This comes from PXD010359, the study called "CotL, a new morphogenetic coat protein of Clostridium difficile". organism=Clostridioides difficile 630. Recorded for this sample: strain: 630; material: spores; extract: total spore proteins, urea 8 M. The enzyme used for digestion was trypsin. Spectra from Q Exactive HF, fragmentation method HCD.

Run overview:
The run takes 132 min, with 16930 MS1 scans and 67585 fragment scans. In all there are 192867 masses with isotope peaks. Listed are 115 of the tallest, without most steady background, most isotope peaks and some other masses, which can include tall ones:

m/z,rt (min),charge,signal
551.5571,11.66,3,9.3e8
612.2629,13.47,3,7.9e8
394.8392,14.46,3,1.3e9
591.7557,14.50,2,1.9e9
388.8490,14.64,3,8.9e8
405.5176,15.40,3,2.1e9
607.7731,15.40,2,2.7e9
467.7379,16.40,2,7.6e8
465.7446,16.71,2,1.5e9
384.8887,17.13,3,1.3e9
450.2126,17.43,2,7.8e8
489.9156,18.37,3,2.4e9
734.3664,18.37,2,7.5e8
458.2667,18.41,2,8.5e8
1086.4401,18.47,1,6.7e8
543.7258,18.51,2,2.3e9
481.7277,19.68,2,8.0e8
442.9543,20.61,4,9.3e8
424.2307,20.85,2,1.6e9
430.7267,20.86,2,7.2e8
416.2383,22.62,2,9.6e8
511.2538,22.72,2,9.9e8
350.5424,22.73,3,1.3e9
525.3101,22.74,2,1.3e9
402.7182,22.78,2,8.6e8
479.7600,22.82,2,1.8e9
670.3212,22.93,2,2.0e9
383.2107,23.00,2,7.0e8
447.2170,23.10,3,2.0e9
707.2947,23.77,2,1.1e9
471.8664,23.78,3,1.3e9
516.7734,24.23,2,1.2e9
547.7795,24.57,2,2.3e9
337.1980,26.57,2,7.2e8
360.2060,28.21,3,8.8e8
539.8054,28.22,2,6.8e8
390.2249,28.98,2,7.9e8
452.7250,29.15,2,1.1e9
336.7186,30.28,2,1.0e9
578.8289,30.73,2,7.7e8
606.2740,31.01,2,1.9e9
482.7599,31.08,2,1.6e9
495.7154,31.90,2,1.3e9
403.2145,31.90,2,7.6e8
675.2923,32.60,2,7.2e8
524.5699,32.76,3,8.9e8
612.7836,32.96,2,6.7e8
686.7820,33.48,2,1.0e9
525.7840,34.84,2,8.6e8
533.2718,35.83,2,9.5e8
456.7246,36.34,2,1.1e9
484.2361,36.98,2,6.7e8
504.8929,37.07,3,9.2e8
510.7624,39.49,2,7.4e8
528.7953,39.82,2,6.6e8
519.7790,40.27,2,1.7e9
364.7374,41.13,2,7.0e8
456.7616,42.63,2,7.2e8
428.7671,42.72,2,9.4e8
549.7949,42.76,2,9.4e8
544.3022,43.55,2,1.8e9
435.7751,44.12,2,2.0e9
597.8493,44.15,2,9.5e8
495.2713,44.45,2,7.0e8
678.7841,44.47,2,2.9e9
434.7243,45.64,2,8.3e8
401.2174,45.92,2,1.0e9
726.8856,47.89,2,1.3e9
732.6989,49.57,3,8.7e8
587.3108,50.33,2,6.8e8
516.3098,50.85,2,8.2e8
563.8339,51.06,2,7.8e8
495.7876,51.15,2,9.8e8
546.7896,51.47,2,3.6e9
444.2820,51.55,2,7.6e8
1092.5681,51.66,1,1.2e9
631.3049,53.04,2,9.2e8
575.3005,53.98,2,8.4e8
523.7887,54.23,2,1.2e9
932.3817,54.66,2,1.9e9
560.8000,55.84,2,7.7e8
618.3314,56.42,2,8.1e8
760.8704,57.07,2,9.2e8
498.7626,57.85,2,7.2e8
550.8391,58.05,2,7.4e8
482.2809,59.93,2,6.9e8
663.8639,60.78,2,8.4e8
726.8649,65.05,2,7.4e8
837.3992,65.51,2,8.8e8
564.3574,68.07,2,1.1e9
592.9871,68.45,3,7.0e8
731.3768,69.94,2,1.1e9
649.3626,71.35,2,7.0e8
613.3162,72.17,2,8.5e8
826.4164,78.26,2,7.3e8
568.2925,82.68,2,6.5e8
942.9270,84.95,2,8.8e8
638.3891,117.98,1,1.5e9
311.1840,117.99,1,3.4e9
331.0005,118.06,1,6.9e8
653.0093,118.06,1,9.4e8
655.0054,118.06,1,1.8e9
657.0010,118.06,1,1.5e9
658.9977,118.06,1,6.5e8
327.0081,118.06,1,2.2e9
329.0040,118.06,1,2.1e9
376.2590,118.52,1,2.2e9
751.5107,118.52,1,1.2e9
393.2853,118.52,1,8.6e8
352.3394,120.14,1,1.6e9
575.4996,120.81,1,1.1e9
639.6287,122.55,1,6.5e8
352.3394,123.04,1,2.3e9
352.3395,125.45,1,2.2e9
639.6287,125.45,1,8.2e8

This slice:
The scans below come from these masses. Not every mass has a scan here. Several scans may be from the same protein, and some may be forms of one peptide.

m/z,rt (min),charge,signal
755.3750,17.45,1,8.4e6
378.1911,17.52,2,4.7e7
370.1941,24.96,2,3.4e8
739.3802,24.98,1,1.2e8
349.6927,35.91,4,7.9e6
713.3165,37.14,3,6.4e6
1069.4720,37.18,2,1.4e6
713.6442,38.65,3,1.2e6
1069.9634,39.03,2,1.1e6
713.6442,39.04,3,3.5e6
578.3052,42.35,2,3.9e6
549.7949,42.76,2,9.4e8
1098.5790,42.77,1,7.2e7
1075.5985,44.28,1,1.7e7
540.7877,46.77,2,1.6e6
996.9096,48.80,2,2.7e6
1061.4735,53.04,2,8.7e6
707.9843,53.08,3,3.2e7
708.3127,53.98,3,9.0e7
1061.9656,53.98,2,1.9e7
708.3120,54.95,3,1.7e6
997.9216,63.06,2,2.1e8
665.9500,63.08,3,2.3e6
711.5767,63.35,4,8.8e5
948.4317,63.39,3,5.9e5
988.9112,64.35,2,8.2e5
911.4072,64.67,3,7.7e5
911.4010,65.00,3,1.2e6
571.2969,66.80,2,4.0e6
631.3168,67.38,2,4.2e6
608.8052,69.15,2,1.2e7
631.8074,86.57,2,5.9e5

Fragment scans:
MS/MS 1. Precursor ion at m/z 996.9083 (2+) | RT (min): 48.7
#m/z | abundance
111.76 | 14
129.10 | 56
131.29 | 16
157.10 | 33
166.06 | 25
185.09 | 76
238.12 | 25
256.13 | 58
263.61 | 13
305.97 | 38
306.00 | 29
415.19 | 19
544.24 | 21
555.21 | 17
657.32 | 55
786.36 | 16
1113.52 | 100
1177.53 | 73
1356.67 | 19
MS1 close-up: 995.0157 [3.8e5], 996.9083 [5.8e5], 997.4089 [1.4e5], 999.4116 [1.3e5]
Suggested sequence: SPASDDENPM(+15.99)FELEN(-17.03)GNK
Estimated probability: 20%
Alternatives: SPASDDENPM(+15.99)FELENGN(-17.03)K [20%]; other [60%]
These differ only in where the modification sits.
Assignments, taking the likeliest candidate:
129.10	y1-H2O
157.10	a2
185.09	b2
238.12	b3-H2O
256.13	b3
415.19	y4
544.24	y5
555.21	b6-H2O
657.32	y6
786.36	y7
1113.52	y10-CH4SO
1177.53	y10

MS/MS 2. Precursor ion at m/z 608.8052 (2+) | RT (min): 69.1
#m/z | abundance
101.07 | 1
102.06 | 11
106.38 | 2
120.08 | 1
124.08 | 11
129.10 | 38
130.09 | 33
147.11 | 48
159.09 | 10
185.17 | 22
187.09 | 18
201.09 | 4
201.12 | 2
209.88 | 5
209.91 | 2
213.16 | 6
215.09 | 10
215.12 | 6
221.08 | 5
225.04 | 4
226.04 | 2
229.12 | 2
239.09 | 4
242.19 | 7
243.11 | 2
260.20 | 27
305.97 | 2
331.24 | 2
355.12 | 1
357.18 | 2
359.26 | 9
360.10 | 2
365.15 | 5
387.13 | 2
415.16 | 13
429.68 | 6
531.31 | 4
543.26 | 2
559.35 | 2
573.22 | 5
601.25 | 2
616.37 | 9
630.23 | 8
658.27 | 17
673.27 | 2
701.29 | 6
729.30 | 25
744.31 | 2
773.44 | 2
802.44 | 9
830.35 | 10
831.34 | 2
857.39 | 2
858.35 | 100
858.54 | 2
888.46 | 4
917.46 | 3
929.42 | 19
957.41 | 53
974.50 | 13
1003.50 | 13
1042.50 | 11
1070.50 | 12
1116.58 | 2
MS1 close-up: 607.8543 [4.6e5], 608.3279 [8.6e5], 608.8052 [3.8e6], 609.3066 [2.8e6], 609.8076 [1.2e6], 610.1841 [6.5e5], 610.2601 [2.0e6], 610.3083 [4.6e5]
Suggested sequence: not identified

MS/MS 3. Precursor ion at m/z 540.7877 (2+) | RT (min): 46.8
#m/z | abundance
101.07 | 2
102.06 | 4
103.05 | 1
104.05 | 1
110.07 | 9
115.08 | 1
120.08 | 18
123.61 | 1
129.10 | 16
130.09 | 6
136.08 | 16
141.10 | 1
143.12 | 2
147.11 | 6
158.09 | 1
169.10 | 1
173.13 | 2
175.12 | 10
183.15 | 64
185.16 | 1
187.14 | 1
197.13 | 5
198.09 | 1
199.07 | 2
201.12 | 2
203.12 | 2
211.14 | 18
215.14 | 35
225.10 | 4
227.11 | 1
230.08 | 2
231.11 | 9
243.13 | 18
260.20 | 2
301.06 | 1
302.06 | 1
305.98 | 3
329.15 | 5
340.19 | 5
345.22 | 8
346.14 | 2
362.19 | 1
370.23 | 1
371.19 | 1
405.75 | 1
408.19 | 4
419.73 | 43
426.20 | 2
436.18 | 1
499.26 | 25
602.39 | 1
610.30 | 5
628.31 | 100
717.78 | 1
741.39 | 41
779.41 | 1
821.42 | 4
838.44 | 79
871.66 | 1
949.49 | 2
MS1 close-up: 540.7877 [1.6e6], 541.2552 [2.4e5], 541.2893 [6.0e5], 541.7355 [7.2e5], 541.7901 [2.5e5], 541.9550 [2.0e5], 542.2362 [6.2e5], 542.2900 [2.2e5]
Suggested sequence: IEPIEGD(-18.01)GIR
Estimated probability: 85%
Alternatives: other [15%]
Assignments:
102.06	imm E
158.09	y1-NH3
175.12	y1
183.15	internal PI-CO
211.14	internal PI
215.14	a2
243.13	b2
340.19	b3
345.22	y3
362.19	y7-H2O++
371.19	y7++
419.73	y8++
499.26	y5
610.30	y6-H2O
628.31	y6
741.39	y7
821.42	y8-NH3
838.44	y8

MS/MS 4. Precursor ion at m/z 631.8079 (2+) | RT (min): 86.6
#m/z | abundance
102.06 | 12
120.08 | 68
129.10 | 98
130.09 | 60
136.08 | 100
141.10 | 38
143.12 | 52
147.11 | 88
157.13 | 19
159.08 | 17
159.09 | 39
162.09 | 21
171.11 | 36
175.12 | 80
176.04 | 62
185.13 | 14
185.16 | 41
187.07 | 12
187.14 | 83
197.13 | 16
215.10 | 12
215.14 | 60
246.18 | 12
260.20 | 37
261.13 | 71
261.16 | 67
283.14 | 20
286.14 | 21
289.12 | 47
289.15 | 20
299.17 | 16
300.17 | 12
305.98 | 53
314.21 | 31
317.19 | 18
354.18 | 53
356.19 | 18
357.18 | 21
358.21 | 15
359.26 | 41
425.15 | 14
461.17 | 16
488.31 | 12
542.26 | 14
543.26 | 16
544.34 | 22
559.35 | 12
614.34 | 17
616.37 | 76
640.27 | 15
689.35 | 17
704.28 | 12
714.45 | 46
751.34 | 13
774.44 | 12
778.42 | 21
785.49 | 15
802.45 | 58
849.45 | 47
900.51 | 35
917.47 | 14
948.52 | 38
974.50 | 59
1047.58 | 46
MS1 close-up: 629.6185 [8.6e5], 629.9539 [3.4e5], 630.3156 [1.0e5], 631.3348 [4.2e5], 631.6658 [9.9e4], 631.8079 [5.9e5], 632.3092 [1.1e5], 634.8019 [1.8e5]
Suggested sequence: (+27.99)-M(+15.99)LGDWGAEVIK
Estimated probability: 90%
Assignments:
102.06	imm E
129.10	y1-H2O
130.09	y1-NH3
147.11	y1
159.09	imm W
176.04	b1
260.20	y2
261.13	a2
286.14	internal LGD
289.12	b2
300.17	y6-NH3++
357.18	internal GAEV
359.26	y3
461.17	b4
488.31	y4
559.35	y5
616.37	y6
640.27	b6-CH4SO
704.28	b6
802.45	y7
917.47	y8
974.50	y9

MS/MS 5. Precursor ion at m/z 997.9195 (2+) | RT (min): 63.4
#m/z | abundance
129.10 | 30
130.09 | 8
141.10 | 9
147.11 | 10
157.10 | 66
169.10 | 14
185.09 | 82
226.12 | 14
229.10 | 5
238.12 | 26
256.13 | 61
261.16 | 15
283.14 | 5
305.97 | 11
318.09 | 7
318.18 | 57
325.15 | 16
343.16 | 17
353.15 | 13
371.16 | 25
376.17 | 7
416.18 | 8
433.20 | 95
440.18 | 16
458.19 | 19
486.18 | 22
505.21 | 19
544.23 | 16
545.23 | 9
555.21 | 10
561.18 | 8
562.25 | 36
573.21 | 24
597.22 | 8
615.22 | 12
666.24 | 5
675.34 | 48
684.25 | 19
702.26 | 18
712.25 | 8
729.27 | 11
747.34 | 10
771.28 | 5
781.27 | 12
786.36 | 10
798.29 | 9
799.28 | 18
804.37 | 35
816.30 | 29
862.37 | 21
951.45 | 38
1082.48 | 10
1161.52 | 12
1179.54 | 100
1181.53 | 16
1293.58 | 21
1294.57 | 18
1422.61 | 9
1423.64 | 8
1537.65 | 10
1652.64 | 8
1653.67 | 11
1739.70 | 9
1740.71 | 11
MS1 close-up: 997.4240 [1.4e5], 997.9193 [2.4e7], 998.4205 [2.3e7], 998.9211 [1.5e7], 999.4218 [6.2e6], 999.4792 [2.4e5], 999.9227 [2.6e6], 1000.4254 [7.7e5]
Suggested sequence: SPASDDENPMFELEN(+0.98)GNK
Estimated probability: 99%
Assignments:
129.10	y1-H2O
130.09	y1-NH3
141.10	internal PA-CO
147.11	y1
157.10	a2
169.10	internal PA
185.09	b2
229.10	internal PM
238.12	b3-H2O
256.13	b3
261.16	y2
318.09	internal SDD
318.18	y3
325.15	b4-H2O
343.16	b4
371.16	internal PASD
376.17	internal PMF
416.18	y4-NH3
433.20	y4
440.18	b5-H2O
458.19	b5
486.18	internal PASDD
505.21	internal PMFE
544.23	y5-H2O
555.21	b6-H2O
562.25	y5
573.21	b6
615.22	internal PASDDE
675.34	y6
684.25	b7-H2O
702.26	b7
747.34	internal PMFELE
786.36	y7-H2O
798.29	b8-H2O
799.28	b8-NH3
804.37	y7
816.30	b8
951.45	y8
1082.48	y9
1161.52	y10-H2O
1179.54	y10
1293.58	y11
1422.61	y12
1537.65	y13
1739.70	y15
1740.71	y15 iso1

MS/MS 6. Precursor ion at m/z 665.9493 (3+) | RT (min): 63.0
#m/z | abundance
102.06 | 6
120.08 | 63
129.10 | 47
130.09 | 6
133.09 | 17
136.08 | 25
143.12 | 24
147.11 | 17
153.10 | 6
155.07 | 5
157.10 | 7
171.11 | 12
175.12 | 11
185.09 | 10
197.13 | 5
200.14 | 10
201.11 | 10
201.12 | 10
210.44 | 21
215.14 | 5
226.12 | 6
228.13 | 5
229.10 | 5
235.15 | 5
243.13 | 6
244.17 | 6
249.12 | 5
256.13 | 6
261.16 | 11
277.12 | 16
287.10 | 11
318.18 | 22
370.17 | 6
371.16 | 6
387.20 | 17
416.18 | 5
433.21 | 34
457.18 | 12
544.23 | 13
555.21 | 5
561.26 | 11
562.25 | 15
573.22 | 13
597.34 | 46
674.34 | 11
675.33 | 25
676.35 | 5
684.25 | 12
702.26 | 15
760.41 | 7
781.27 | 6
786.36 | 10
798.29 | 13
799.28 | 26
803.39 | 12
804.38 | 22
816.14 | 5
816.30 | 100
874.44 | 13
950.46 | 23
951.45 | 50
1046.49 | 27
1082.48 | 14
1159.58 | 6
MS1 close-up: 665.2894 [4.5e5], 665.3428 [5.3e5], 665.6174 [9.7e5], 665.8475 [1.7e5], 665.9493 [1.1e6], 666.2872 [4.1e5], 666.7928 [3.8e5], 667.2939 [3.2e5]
Suggested sequence: SPASDDENPMFELEN(+0.98)GNK with an M+1 precursor
Estimated probability: 90%
Assignments:
102.06	imm E
120.08	imm F
129.10	y1-H2O
130.09	y1-NH3
147.11	y1
157.10	a2
185.09	b2
201.11	internal PM-CO
215.14	internal EL-CO
228.13	a3
229.10	internal PM
243.13	internal EL
249.12	internal FE-CO
256.13	b3
261.16	y2
277.12	internal FE
287.10	internal N(+0.98)GN
318.18	y3
371.16	internal PASD
416.18	y4-NH3
433.21	y4
544.23	y5-H2O
555.21	b6-H2O
562.25	y5
573.22	b6
675.33	y6
684.25	b7-H2O
702.26	b7
786.36	y7-H2O
798.29	b8-H2O
799.28	b8-NH3
804.38	y7
816.30	b8
951.45	y8
1082.48	y9

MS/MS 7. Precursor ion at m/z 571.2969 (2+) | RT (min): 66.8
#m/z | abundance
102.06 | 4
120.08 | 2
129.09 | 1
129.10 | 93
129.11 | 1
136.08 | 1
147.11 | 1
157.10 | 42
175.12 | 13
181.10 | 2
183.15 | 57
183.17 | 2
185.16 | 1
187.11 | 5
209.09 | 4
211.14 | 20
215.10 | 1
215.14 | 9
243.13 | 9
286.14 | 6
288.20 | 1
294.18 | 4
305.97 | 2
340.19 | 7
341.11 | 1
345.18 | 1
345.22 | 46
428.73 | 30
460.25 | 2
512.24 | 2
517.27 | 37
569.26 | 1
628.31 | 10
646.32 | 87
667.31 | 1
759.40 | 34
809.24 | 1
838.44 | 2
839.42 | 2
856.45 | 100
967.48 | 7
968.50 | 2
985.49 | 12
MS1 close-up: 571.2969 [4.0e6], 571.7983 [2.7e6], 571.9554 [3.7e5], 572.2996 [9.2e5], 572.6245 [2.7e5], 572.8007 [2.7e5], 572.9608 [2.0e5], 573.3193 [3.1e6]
Suggested sequence: (+43.01)-IEPIEGDGIR
Estimated probability: 90%
Assignments:
102.06	imm E
129.10	a1
129.11	imm R
157.10	b1
175.12	y1
183.15	internal PI-CO
211.14	internal PI
215.14	internal IE-CO
243.13	internal IE
286.14	b2
288.20	y2
340.19	internal EPI
345.22	y3
428.73	y8++
460.25	y4
512.24	internal PIEGD
517.27	y5
569.26	internal PIEGDG
628.31	y6-H2O
646.32	y6
759.40	y7
838.44	y8-H2O
839.42	y8-NH3
856.45	y8
967.48	b9
985.49	y9

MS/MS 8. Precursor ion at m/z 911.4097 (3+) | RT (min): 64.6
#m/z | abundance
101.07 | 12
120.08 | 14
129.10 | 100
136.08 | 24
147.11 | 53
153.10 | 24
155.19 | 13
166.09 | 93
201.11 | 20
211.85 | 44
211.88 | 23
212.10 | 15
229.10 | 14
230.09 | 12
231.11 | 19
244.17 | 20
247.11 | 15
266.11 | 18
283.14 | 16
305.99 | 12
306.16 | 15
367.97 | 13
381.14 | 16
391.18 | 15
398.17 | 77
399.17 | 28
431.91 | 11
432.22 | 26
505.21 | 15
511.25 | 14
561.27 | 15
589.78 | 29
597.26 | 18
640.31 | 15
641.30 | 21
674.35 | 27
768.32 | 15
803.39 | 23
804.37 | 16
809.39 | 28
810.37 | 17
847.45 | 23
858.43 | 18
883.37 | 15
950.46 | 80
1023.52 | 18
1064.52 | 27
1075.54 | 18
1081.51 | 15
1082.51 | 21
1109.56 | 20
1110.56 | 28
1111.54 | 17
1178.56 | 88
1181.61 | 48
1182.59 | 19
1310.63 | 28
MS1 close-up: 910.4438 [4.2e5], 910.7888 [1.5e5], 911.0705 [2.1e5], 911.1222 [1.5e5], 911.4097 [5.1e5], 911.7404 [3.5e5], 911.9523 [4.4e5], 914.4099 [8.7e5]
Suggested sequence: VM(+15.99)GGTFKSPASDDENPMFELENGNK with an M+2 precursor
Estimated probability: 90%
Assignments:
120.08	imm F
129.10	y1-H2O
147.11	y1
229.10	b2-H2O
247.11	b2
432.22	y4
561.27	y5
589.78	y10++
674.35	y6
768.32	b15-NH3++
803.39	y7
950.46	y8
1081.51	y9
1082.51	y9 iso1
1178.56	y10

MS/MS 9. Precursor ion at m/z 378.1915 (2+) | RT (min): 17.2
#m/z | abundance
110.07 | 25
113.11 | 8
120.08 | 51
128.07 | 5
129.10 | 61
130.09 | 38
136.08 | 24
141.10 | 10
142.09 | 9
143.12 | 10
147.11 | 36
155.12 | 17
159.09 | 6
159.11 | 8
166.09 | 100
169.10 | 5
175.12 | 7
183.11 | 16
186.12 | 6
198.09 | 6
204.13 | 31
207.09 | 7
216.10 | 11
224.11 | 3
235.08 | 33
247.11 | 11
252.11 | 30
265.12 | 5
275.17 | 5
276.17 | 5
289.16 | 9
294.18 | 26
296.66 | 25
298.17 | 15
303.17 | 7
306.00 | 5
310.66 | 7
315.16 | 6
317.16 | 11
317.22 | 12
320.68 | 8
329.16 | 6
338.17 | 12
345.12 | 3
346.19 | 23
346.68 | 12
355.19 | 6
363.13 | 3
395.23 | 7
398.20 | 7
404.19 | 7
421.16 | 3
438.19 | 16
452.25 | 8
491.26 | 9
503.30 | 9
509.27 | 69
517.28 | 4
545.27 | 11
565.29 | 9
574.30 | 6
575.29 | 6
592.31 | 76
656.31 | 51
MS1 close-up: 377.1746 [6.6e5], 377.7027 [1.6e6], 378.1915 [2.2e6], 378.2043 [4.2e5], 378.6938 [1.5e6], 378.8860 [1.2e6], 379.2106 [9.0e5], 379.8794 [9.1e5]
Suggested sequence: VM(+15.99)GGTFK
Estimated probability: 99%
Assignments:
120.08	imm F
129.10	y1-H2O
130.09	y1-NH3
147.11	y1
183.11	b2-CH4SO
198.09	internal GGT-H2O
216.10	internal GGT
247.11	b2
276.17	y2-H2O
294.18	y2
346.19	p-CH4SO++
395.23	y3
398.20	b5-CH4SO
452.25	y4
491.26	y5-H2O
509.27	y5
545.27	b6-CH4SO
592.31	y6-CH4SO
656.31	y6

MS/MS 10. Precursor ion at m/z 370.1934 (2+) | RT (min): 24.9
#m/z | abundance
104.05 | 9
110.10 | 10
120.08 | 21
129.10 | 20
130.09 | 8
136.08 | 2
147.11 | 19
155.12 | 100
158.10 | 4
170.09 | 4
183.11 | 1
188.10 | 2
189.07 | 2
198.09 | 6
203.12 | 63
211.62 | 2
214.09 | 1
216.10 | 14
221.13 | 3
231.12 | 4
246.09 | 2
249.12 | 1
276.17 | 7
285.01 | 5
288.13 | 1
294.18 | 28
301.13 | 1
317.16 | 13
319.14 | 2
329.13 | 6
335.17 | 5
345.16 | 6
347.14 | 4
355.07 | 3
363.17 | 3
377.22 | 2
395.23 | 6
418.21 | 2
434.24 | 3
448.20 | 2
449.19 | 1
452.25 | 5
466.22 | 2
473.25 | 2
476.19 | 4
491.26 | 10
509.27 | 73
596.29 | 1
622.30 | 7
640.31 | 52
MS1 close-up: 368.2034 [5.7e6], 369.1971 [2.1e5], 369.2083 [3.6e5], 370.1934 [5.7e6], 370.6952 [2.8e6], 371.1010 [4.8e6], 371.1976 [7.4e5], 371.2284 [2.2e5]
Against scan 9, the neutral mass is about 16.00 Da lighter. Recurring here: that scan's y1, y2, y3, y4 and y5. Moved by the same mass: scan 9's b2 to 231.12, y6 to 640.31.
Suggested sequence: VMGGTFK
Estimated probability: 99%
Assignments:
104.05	imm M
120.08	imm F
129.10	y1-H2O
130.09	y1-NH3
147.11	y1
189.07	internal MG
198.09	internal GGT-H2O
203.12	a2
216.10	internal GGT
221.13	internal TF-CO
231.12	b2
246.09	internal MGG
249.12	internal TF
276.17	y2-H2O
288.13	b3
294.18	y2
345.16	b4
347.14	internal MGGT
363.17	internal GGTF
377.22	y3-H2O
395.23	y3
434.24	y4-H2O
452.25	y4
491.26	y5-H2O
509.27	y5
622.30	y6-H2O
640.31	y6

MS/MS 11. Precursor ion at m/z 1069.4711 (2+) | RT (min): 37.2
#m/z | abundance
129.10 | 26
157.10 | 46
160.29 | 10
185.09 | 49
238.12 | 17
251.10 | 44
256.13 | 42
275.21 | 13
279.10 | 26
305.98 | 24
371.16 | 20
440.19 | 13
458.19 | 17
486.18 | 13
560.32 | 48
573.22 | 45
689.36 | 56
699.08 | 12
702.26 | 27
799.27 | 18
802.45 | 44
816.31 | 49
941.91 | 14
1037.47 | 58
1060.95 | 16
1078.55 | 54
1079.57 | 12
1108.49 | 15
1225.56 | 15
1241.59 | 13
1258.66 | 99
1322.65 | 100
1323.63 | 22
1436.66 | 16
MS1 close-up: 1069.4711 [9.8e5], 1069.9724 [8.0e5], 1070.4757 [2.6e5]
Relative to scan 5, the neutral mass is about 143.10 Da heavier. Recurring here: that scan's b2, b3, b5, b6, b7 and b8. Moved by the same mass: that scan's y10 to 1322.65 (y11 here).
Suggested sequence: SPASDDENPM(+15.99)FELENGNKK
Estimated probability: 99%
Assignments:
129.10	y1-H2O
157.10	a2
185.09	b2
238.12	b3-H2O
256.13	b3
275.21	y2
371.16	internal PASD
458.19	b5
486.18	internal PASDD
560.32	y5
573.22	b6
689.36	y6
702.26	b7
799.27	b8-NH3
802.45	y7
816.31	b8
941.91	y16++
1060.95	p-NH3++
1078.55	y9
1322.65	y11

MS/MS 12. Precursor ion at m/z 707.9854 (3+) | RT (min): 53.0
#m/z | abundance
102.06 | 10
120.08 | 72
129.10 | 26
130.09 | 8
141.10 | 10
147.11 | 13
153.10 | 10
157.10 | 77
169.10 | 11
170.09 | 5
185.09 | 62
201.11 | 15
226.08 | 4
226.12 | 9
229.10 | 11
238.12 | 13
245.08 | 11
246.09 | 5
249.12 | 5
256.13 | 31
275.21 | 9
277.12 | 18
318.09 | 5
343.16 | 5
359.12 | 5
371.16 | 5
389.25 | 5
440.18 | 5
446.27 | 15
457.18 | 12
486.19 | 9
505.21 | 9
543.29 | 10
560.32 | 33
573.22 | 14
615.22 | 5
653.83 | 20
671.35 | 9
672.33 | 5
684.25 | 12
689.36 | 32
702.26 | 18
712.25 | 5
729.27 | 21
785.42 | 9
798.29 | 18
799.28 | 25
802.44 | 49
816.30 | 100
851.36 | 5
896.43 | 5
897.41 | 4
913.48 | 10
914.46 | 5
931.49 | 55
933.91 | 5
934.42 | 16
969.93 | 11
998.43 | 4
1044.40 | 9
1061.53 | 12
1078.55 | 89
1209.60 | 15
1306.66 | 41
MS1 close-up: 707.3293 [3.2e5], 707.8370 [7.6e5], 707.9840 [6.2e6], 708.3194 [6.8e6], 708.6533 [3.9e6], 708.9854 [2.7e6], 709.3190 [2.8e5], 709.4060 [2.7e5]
Compared with scan 11, the neutral mass is about 15.99 Da lighter. Recurring here: scan 11's b6, b7, b8, y2, y5, y6, y7 and y9. Moved by the same mass, divided by the ion's charge: scan 11's y11 to 1306.66, y16++ to 933.91.
Suggested sequence: SPASDDENPMFELENGNKK
Estimated probability: 95%
Alternatives: PSASDDENPMFELENGNKK [5%]
These differ by one swap of neighbours.
Assignments, taking the likeliest candidate:
102.06	imm E
120.08	imm F
129.10	y1-H2O
130.09	y1-NH3
141.10	internal PA-CO
147.11	y1
157.10	a2
169.10	internal PA
185.09	b2
201.11	internal PM-CO
229.10	internal PM
238.12	b3-H2O
245.08	internal DE
249.12	internal FE-CO
256.13	b3
275.21	y2
277.12	internal FE
318.09	internal SDD
343.16	b4
359.12	internal DEN
371.16	internal PASD
389.25	y3
440.18	b5-H2O
446.27	y4
486.19	internal PASDD
505.21	internal PMFE
543.29	y5-NH3
560.32	y5
573.22	b6
653.83	y11++
671.35	y6-H2O
672.33	y6-NH3
684.25	b7-H2O
689.36	y6
702.26	b7
785.42	y7-NH3
798.29	b8-H2O
799.28	b8-NH3
802.44	y7
816.30	b8
913.48	y8-H2O
914.46	y8-NH3
931.49	y8
933.91	y16++
1044.40	b10
1061.53	y9-NH3
1078.55	y9
1209.60	y10
1306.66	y11

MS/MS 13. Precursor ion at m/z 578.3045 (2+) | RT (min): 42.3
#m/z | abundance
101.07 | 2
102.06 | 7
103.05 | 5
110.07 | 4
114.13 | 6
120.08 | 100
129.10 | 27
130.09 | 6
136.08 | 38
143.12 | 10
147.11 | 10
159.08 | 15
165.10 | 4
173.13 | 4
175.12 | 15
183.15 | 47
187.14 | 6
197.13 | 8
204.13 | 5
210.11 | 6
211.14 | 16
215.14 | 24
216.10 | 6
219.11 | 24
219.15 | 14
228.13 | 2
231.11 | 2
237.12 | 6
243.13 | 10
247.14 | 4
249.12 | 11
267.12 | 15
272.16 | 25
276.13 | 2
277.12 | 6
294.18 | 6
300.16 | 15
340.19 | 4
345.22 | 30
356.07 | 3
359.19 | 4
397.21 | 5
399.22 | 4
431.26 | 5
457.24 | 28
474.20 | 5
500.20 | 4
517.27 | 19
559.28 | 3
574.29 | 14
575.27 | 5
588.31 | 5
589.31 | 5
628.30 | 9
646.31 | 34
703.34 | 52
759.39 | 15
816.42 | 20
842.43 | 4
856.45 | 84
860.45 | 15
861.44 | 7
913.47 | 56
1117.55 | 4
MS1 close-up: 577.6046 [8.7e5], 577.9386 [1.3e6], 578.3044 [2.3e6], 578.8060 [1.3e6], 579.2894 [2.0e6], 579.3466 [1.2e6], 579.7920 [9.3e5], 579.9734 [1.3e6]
Against scan 3, this peptide measures about 75.03 Da heavier. Recurring here: scan 3's b2, b3, y1 and y3. Moved by the same mass, divided by the ion's charge: that scan's y5 to 574.29, y6 to 703.34, y7 to 816.42, y8 to 913.47, y8++ to 457.24.
Suggested sequence: IEPIEGD(+57.02)GIR
Estimated probability: 65%
Alternatives: IEPIE(+57.02)GDGIR [5%]; other [30%]
These differ only in where the modification sits.
Assignments, taking the likeliest candidate:
102.06	imm E
175.12	y1
215.14	a2
243.13	b2
300.16	internal IEG
340.19	b3
345.22	y3
397.21	internal PIEG
457.24	y8++
517.27	y4
574.29	y5
703.34	y6
816.42	y7
913.47	y8

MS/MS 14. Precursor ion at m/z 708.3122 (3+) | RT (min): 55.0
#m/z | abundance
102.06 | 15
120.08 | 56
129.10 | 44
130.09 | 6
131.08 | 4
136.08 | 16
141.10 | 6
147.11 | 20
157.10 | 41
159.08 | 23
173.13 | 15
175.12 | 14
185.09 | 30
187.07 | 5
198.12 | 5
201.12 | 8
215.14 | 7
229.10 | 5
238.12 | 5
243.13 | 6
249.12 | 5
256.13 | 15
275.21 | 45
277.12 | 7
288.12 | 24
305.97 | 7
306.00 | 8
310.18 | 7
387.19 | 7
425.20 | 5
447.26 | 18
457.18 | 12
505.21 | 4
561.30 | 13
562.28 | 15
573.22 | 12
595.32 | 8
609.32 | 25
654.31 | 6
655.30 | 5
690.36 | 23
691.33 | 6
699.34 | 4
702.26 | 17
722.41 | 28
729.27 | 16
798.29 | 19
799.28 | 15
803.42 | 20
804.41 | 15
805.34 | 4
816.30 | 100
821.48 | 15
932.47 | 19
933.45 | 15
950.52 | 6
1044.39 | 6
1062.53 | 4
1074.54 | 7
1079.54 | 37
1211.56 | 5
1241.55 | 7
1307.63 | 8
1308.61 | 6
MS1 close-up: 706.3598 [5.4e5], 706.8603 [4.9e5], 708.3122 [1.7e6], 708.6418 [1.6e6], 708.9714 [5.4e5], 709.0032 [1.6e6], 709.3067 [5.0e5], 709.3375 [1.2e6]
Suggested sequence: SPASDDENPMFELENGN(+0.98)KK
Estimated probability: 40%
Alternatives: other [60%]
Assignments:
102.06	imm E
120.08	imm F
129.10	y1-H2O
130.09	y1-NH3
131.08	internal AS-CO
147.11	y1
157.10	a2
159.08	internal AS
185.09	b2
215.14	internal EL-CO
229.10	internal PM
238.12	b3-H2O
243.13	internal EL
249.12	internal FE-CO
256.13	b3
275.21	y2
277.12	internal FE
447.26	y4
505.21	internal PMFE
561.30	y5
573.22	b6
702.26	b7
798.29	b8-H2O
799.28	b8-NH3
803.42	y7
816.30	b8
932.47	y8
1044.39	b10
1079.54	y9
1307.63	y11

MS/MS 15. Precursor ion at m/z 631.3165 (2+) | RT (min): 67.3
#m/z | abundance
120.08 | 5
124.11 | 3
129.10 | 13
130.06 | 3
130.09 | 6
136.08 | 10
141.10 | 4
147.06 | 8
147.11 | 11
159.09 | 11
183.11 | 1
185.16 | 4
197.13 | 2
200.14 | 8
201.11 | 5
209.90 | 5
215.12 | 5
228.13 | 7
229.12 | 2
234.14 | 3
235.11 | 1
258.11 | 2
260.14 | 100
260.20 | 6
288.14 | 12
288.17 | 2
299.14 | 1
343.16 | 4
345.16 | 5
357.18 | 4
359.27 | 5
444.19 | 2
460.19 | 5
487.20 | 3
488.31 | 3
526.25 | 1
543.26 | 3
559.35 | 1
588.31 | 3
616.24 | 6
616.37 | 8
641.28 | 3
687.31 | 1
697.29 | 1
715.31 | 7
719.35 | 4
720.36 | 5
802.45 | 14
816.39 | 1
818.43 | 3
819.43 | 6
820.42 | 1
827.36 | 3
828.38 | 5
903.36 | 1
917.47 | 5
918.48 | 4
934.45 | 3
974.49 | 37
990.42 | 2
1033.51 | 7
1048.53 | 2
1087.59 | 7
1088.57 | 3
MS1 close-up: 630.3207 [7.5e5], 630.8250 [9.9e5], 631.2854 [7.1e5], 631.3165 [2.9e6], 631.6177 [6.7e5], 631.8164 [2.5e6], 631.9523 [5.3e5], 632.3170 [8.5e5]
Compared with scan 4, the neutral mass is about 0.98 Da lighter. Shared peaks include scan 4's y2, y3, y4, y5, y6, y7, y8 and y9. Moved by the same mass: scan 4's b2 to 288.14, b4 to 460.19.
Suggested sequence: (+43.01)-MLGDWGAEVIK
Estimated probability: 85%
Alternatives: other [15%]
Assignments:
129.10	y1-H2O
130.09	y1-NH3
147.06	a1
147.11	y1
159.09	imm W
229.12	internal EV
258.11	internal GAE
260.14	a2
260.20	y2
288.14	b2
345.16	b3
357.18	internal GAEV
359.27	y3
444.19	internal WGAE
460.19	b4
488.31	y4
559.35	y5
616.37	y6
802.45	y7
903.36	b8
917.47	y8
974.49	y9
1087.59	y10

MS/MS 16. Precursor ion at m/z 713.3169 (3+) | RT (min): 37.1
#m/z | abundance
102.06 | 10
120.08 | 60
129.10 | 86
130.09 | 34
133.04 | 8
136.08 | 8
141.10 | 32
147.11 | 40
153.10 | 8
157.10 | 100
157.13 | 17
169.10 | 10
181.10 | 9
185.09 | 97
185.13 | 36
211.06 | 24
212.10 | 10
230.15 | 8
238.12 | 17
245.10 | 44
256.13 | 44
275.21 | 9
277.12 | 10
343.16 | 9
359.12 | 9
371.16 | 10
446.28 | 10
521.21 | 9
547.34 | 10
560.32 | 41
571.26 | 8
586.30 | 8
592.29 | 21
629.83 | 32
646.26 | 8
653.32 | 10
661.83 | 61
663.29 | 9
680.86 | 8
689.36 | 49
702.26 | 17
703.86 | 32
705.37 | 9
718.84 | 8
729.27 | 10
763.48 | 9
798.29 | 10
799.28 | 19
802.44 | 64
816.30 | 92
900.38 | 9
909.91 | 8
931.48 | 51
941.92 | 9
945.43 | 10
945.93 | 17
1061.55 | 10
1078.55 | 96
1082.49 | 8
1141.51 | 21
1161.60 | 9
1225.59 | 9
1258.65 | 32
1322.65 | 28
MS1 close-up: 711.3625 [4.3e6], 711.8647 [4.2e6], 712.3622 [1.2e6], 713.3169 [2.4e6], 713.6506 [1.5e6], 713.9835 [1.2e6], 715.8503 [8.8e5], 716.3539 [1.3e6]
Same neutral mass as scan 11, at another charge and at about the same time. Recurring here: that scan's b8, y2, y5, y6, y7, y9, y11 and y16++.
Suggested sequence: SPASDDENPM(+15.99)FELENGNKK
Estimated probability: 99%
Assignments:
102.06	imm E
120.08	imm F
129.10	y1-H2O
130.09	y1-NH3
141.10	internal PA-CO
147.11	y1
157.10	a2
169.10	internal PA
185.09	b2
212.10	internal NP
238.12	b3-H2O
245.10	internal PM(+15.99)
256.13	b3
275.21	y2
277.12	internal FE
343.16	b4
359.12	internal DEN
371.16	internal PASD
446.28	y4
521.21	internal PM(+15.99)FE
560.32	y5
629.83	y11-CH4SO++
653.32	y11-NH3++
661.83	y11++
689.36	y6
702.26	b7
718.84	y12++
798.29	b8-H2O
799.28	b8-NH3
802.44	y7
816.30	b8
909.91	y16-CH4SO++
931.48	y8
941.92	y16++
1078.55	y9
1161.60	y10-CH4SO
1225.59	y10
1322.65	y11

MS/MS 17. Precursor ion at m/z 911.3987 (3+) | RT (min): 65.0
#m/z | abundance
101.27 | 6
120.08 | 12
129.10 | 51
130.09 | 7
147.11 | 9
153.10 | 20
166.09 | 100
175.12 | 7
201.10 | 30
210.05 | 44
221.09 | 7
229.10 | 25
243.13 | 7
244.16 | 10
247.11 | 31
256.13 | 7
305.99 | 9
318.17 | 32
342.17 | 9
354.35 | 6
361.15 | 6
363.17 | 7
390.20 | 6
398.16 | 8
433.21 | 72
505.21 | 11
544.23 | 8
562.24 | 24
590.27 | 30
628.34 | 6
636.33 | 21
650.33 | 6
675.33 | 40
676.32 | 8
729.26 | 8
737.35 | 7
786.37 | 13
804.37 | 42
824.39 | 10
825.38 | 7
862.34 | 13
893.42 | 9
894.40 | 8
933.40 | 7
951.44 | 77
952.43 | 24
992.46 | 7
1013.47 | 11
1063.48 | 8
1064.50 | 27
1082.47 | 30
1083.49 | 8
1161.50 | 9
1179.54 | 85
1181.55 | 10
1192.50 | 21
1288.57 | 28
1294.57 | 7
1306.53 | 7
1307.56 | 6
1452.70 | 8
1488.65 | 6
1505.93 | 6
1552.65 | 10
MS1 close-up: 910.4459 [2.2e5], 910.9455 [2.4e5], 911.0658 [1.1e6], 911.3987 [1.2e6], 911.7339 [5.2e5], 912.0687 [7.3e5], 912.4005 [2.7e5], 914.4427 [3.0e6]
Suggested sequence: VM(+15.99)GGTFKSPASDDENPMFELEN(+0.98)GNK with an M+1 precursor
Estimated probability: 60%
Alternatives: other [40%]
Assignments:
120.08	imm F
129.10	y1-H2O
130.09	y1-NH3
147.11	y1
229.10	b2-H2O
243.13	internal EL
247.11	b2
256.13	internal SPA
318.17	y3
361.15	b4
363.17	internal GGTF
433.21	y4
505.21	internal PMFE
544.23	y5-H2O
562.24	y5
590.27	y10++
675.33	y6
786.37	y7-H2O
804.37	y7
824.39	b8
951.44	y8
1082.47	y9
1161.50	y10-H2O
1179.54	y10
1307.56	y24-H2O++
1488.65	b15-CH4SO
1552.65	b15

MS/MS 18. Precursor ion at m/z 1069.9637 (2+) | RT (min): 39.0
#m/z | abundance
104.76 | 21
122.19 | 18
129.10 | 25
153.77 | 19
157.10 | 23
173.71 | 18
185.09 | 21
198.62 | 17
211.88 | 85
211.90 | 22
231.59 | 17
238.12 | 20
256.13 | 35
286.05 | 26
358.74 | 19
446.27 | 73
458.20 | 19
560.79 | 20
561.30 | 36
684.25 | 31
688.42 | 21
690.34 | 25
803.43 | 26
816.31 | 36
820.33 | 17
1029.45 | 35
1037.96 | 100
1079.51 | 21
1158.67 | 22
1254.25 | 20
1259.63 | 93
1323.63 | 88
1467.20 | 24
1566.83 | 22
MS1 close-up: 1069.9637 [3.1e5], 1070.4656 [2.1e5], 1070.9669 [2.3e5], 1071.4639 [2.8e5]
Relative to scan 16, the neutral mass is about 0.98 Da heavier. Shared peaks include that scan's b2, b3, b8 and y4. Shifted by that mass: scan 16's y5 to 561.30, y6 to 690.34, y7 to 803.43, y11 to 1323.63.
Suggested sequence: SPASDDENPM(+15.99)FELEN(+0.98)GNKK
Estimated probability: 90%
Assignments:
129.10	y1-H2O
157.10	a2
185.09	b2
238.12	b3-H2O
256.13	b3
446.27	y4
561.30	y5
684.25	b7-H2O
690.34	y6
803.43	y7
816.31	b8
1259.63	y11-CH4SO
1323.63	y11

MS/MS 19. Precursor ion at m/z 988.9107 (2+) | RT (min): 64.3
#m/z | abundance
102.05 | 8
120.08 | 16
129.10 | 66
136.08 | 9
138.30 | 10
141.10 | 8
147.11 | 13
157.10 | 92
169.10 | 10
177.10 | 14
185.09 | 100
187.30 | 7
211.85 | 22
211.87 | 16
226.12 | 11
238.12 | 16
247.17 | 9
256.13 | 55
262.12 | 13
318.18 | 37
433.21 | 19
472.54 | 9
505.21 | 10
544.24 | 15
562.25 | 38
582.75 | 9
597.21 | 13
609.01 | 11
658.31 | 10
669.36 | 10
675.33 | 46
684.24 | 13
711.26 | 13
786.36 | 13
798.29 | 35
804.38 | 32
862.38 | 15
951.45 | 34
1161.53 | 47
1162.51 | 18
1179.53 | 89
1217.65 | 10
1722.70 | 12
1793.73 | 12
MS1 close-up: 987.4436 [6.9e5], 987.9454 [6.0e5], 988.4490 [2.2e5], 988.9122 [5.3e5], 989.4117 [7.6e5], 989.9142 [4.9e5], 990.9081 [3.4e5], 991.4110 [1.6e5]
Suggested sequence: SPASDDENPMFELEN(-17.03)GNK
Estimated probability: 35%
Alternatives: other [65%]
Assignments:
102.05	imm E
120.08	imm F
129.10	y1-H2O
141.10	internal PA-CO
147.11	y1
157.10	a2
169.10	internal PA
185.09	b2
238.12	b3-H2O
256.13	b3
318.18	y3
505.21	internal PMFE
544.24	y5
684.24	b7-H2O
786.36	y7
798.29	b8-H2O
1161.53	y10

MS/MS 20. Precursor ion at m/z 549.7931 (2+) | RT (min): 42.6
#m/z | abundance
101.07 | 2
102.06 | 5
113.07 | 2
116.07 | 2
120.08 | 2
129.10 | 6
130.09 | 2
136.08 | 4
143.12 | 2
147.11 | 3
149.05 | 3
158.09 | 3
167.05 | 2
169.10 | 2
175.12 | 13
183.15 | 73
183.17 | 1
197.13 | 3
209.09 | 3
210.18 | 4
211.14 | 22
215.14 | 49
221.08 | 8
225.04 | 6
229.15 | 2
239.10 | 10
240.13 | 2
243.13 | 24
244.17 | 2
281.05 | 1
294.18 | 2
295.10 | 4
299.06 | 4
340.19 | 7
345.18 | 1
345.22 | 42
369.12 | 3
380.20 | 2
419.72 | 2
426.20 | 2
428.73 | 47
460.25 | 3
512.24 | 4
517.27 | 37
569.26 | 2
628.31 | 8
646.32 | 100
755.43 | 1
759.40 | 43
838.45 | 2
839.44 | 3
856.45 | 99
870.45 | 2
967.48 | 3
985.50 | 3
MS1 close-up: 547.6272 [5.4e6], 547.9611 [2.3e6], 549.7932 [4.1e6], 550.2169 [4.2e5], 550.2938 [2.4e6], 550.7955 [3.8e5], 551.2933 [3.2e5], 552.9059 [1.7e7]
Against scan 3, this peptide measures about 18.01 Da heavier. Shared peaks include that scan's b2, b3, y1 and y3. Shifted by that mass, divided by the ion's charge: that scan's y5 to 517.27, y6 to 646.32, y7 to 759.40, y7++ to 380.20, y8 to 856.45.
Suggested sequence: IEPIEGDGIR
Estimated probability: 99%
Assignments:
102.06	imm E
158.09	y1-NH3
175.12	y1
183.15	internal PI-CO
211.14	internal PI
215.14	a2
243.13	b2
340.19	b3
345.22	y3
380.20	y7++
419.72	y8-H2O++
428.73	y8++
460.25	y4
512.24	internal PIEGD
517.27	y5
569.26	internal PIEGDG
628.31	y6-H2O
646.32	y6
759.40	y7
838.45	y8-H2O
856.45	y8
967.48	y9-H2O
985.50	y9

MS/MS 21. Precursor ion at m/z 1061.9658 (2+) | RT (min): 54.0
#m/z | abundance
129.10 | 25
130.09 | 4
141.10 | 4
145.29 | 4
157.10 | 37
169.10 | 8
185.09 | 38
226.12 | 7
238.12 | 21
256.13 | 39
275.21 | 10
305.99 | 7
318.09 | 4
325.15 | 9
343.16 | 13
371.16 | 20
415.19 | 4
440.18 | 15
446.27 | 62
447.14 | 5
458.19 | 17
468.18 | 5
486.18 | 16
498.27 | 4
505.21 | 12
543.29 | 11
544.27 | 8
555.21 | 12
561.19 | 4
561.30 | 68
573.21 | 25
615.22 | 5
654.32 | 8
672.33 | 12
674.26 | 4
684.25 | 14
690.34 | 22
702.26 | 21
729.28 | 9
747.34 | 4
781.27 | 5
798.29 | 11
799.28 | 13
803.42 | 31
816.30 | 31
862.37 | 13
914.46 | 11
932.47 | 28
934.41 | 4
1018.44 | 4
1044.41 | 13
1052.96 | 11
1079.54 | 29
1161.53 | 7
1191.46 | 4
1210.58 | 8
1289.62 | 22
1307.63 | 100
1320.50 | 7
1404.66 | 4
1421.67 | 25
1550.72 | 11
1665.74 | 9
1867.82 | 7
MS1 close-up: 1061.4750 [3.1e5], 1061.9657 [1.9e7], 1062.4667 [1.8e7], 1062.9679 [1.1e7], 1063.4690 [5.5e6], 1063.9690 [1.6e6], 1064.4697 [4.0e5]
Relative to scan 12, the neutral mass is about 0.98 Da heavier. Shared peaks include that scan's b2, b3, b4, b6, b7, b8, y2 and y4. Shifted by that mass: scan 12's y5 to 561.30, y6 to 690.34, y7 to 803.42, y8 to 932.47, y9 to 1079.54.
Suggested sequence: SPASDDENPMFELEN(+0.98)GNKK
Estimated probability: 99%
Assignments:
129.10	y1-H2O
130.09	y1-NH3
141.10	internal PA-CO
157.10	a2
169.10	internal PA
185.09	b2
238.12	b3-H2O
256.13	b3
275.21	y2
318.09	internal SDD
325.15	b4-H2O
343.16	b4
371.16	internal PASD
415.19	internal N(+0.98)GNK
440.18	b5-H2O
446.27	y4
447.14	internal SDDE
458.19	b5
486.18	internal PASDD
505.21	internal PMFE
544.27	y5-NH3
555.21	b6-H2O
561.30	y5
573.21	b6
654.32	y11++
672.33	y6-H2O
674.26	a7
684.25	b7-H2O
690.34	y6
702.26	b7
747.34	internal PMFELE
798.29	b8-H2O
799.28	b8-NH3
803.42	y7
816.30	b8
914.46	y8-H2O
932.47	y8
934.41	y16++
1018.44	y18++
1052.96	p-H2O++
1079.54	y9
1191.46	b11
1210.58	y10
1289.62	y11-H2O
1307.63	y11
1320.50	b12
1404.66	y12-NH3
1421.67	y12
1550.72	y13
1665.74	y14
1867.82	y16

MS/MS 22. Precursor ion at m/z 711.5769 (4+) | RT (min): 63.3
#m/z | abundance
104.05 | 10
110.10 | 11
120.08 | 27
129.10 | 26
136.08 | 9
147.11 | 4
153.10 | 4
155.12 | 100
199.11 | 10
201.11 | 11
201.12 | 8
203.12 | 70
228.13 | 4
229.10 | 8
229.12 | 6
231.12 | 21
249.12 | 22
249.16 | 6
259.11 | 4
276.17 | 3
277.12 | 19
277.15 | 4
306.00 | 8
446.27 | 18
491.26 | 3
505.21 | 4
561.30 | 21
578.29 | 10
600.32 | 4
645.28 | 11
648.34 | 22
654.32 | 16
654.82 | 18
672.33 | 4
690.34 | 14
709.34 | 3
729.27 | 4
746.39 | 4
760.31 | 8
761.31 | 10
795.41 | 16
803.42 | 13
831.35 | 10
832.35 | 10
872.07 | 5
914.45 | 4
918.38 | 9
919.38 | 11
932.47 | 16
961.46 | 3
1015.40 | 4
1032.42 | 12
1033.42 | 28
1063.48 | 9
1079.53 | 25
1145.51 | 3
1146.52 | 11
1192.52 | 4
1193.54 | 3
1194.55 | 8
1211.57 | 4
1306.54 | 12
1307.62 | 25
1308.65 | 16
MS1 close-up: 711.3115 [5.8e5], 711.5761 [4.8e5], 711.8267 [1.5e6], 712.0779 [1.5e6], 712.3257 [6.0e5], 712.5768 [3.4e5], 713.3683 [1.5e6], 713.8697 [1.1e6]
Against scan 21, this peptide measures about 720.36 Da heavier. Shared peaks include that scan's y4, y5, y6, y7, y8, y9, y11 and y11++.
Suggested sequence: VMGGTFKSPASDDENPMFELEN(+0.98)GNKK
Estimated probability: 90%
Assignments:
104.05	imm M
120.08	imm F
129.10	y1-H2O
147.11	y1
203.12	a2
231.12	b2
446.27	y4
505.21	internal PMFE
561.30	y5
654.32	y11++
654.82	y11++ iso1
672.33	y6-H2O
690.34	y6
760.31	b15-NH3++
803.42	y7
914.45	y8-H2O
932.47	y8
1079.53	y9
1193.54	y10-NH3
1307.62	y11

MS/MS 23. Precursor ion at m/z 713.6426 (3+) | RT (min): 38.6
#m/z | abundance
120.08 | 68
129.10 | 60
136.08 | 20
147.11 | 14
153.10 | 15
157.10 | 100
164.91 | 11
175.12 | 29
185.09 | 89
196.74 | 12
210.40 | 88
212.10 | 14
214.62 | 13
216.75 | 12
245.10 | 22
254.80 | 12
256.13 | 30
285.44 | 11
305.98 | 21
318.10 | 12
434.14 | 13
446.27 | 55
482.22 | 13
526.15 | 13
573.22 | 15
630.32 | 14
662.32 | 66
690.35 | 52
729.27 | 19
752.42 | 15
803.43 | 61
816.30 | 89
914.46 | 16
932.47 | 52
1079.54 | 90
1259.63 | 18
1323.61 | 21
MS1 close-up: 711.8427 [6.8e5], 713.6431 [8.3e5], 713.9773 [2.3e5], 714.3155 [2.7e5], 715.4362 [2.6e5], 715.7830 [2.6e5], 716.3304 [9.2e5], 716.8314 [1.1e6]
The same neutral mass as scan 18, in a different charge state and at about the same time. Recurring here: scan 18's b2, b3, b8, y4, y6, y7 and y11.
Suggested sequence: SPASDDENPM(+15.99)FELEN(+0.98)GNKK
Estimated probability: 95%
Assignments:
120.08	imm F
129.10	y1-H2O
147.11	y1
157.10	a2
185.09	b2
212.10	internal NP
245.10	internal PM(+15.99)
256.13	b3
446.27	y4
573.22	b6
630.32	y11-CH4SO++
662.32	y11++
690.35	y6
803.43	y7
816.30	b8
914.46	y8-H2O
932.47	y8
1079.54	y9
1259.63	y11-CH4SO
1323.61	y11

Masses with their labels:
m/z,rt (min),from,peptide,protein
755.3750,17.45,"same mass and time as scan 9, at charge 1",VM(+15.99)GGTFK,hadA
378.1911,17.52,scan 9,VM(+15.99)GGTFK,hadA
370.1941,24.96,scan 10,VMGGTFK,hadA
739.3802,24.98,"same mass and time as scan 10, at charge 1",VMGGTFK,hadA
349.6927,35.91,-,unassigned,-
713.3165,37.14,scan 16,SPASDDENPM(+15.99)FELENGNKK,hadA
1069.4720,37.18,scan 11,SPASDDENPM(+15.99)FELENGNKK,hadA
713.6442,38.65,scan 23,SPASDDENPM(+15.99)FELEN(+0.98)GNKK,hadA
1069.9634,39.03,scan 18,SPASDDENPM(+15.99)FELEN(+0.98)GNKK,hadA
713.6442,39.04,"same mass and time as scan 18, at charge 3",SPASDDENPM(+15.99)FELEN(+0.98)GNKK,hadA
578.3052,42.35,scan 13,IEPIEGD(+57.02)GIR (uncertain),"hadA, if the peptide is right"
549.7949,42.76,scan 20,IEPIEGDGIR,hadA
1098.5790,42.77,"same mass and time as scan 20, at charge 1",IEPIEGDGIR,hadA
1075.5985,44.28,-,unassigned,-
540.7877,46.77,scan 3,IEPIEGD(-18.01)GIR,hadA
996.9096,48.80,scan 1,SPASDDENPM(+15.99)FELEN(-17.03)GNK (only a guess),"hadA, if the peptide is right"
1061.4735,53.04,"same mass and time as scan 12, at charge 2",SPASDDENPMFELENGNKK,hadA
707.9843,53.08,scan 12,SPASDDENPMFELENGNKK,hadA
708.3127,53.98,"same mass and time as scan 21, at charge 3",SPASDDENPMFELEN(+0.98)GNKK,hadA
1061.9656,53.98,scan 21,SPASDDENPMFELEN(+0.98)GNKK,hadA
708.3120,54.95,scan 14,SPASDDENPMFELENGN(+0.98)KK (only a guess),"hadA, if the peptide is right"
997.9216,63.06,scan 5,SPASDDENPMFELEN(+0.98)GNK,hadA
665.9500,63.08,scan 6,SPASDDENPMFELEN(+0.98)GNK with an M+1 precursor,hadA
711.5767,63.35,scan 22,VMGGTFKSPASDDENPMFELEN(+0.98)GNKK,hadA
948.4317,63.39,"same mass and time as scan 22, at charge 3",VMGGTFKSPASDDENPMFELEN(+0.98)GNKK,hadA
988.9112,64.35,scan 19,SPASDDENPMFELEN(-17.03)GNK (only a guess),"hadA, if the peptide is right"
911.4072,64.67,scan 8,VM(+15.99)GGTFKSPASDDENPMFELENGNK with an M+2 precursor,hadA
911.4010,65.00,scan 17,VM(+15.99)GGTFKSPASDDENPMFELEN(+0.98)GNK with an M+1 precursor (uncertain),"hadA, if the peptide is right"
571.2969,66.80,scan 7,(+43.01)-IEPIEGDGIR,hadA
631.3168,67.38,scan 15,(+43.01)-MLGDWGAEVIK,hadA
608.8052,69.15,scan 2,unassigned,-
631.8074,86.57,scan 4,(+27.99)-M(+15.99)LGDWGAEVIK,hadA

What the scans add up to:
- Scans 3, 4, 5, 6, 7, 8, 9, 10, 11, 12, 15, 16, 18, 20, 21, 22 and 23: 7 peptides of (R)-2-hydroxy-4-methylpentanoate CoA-transferase (hadA, Q5U921). These scans cover residues 23-69 of its 399 residues. Scans 1, 13, 14, 17 and 19 may belong here too.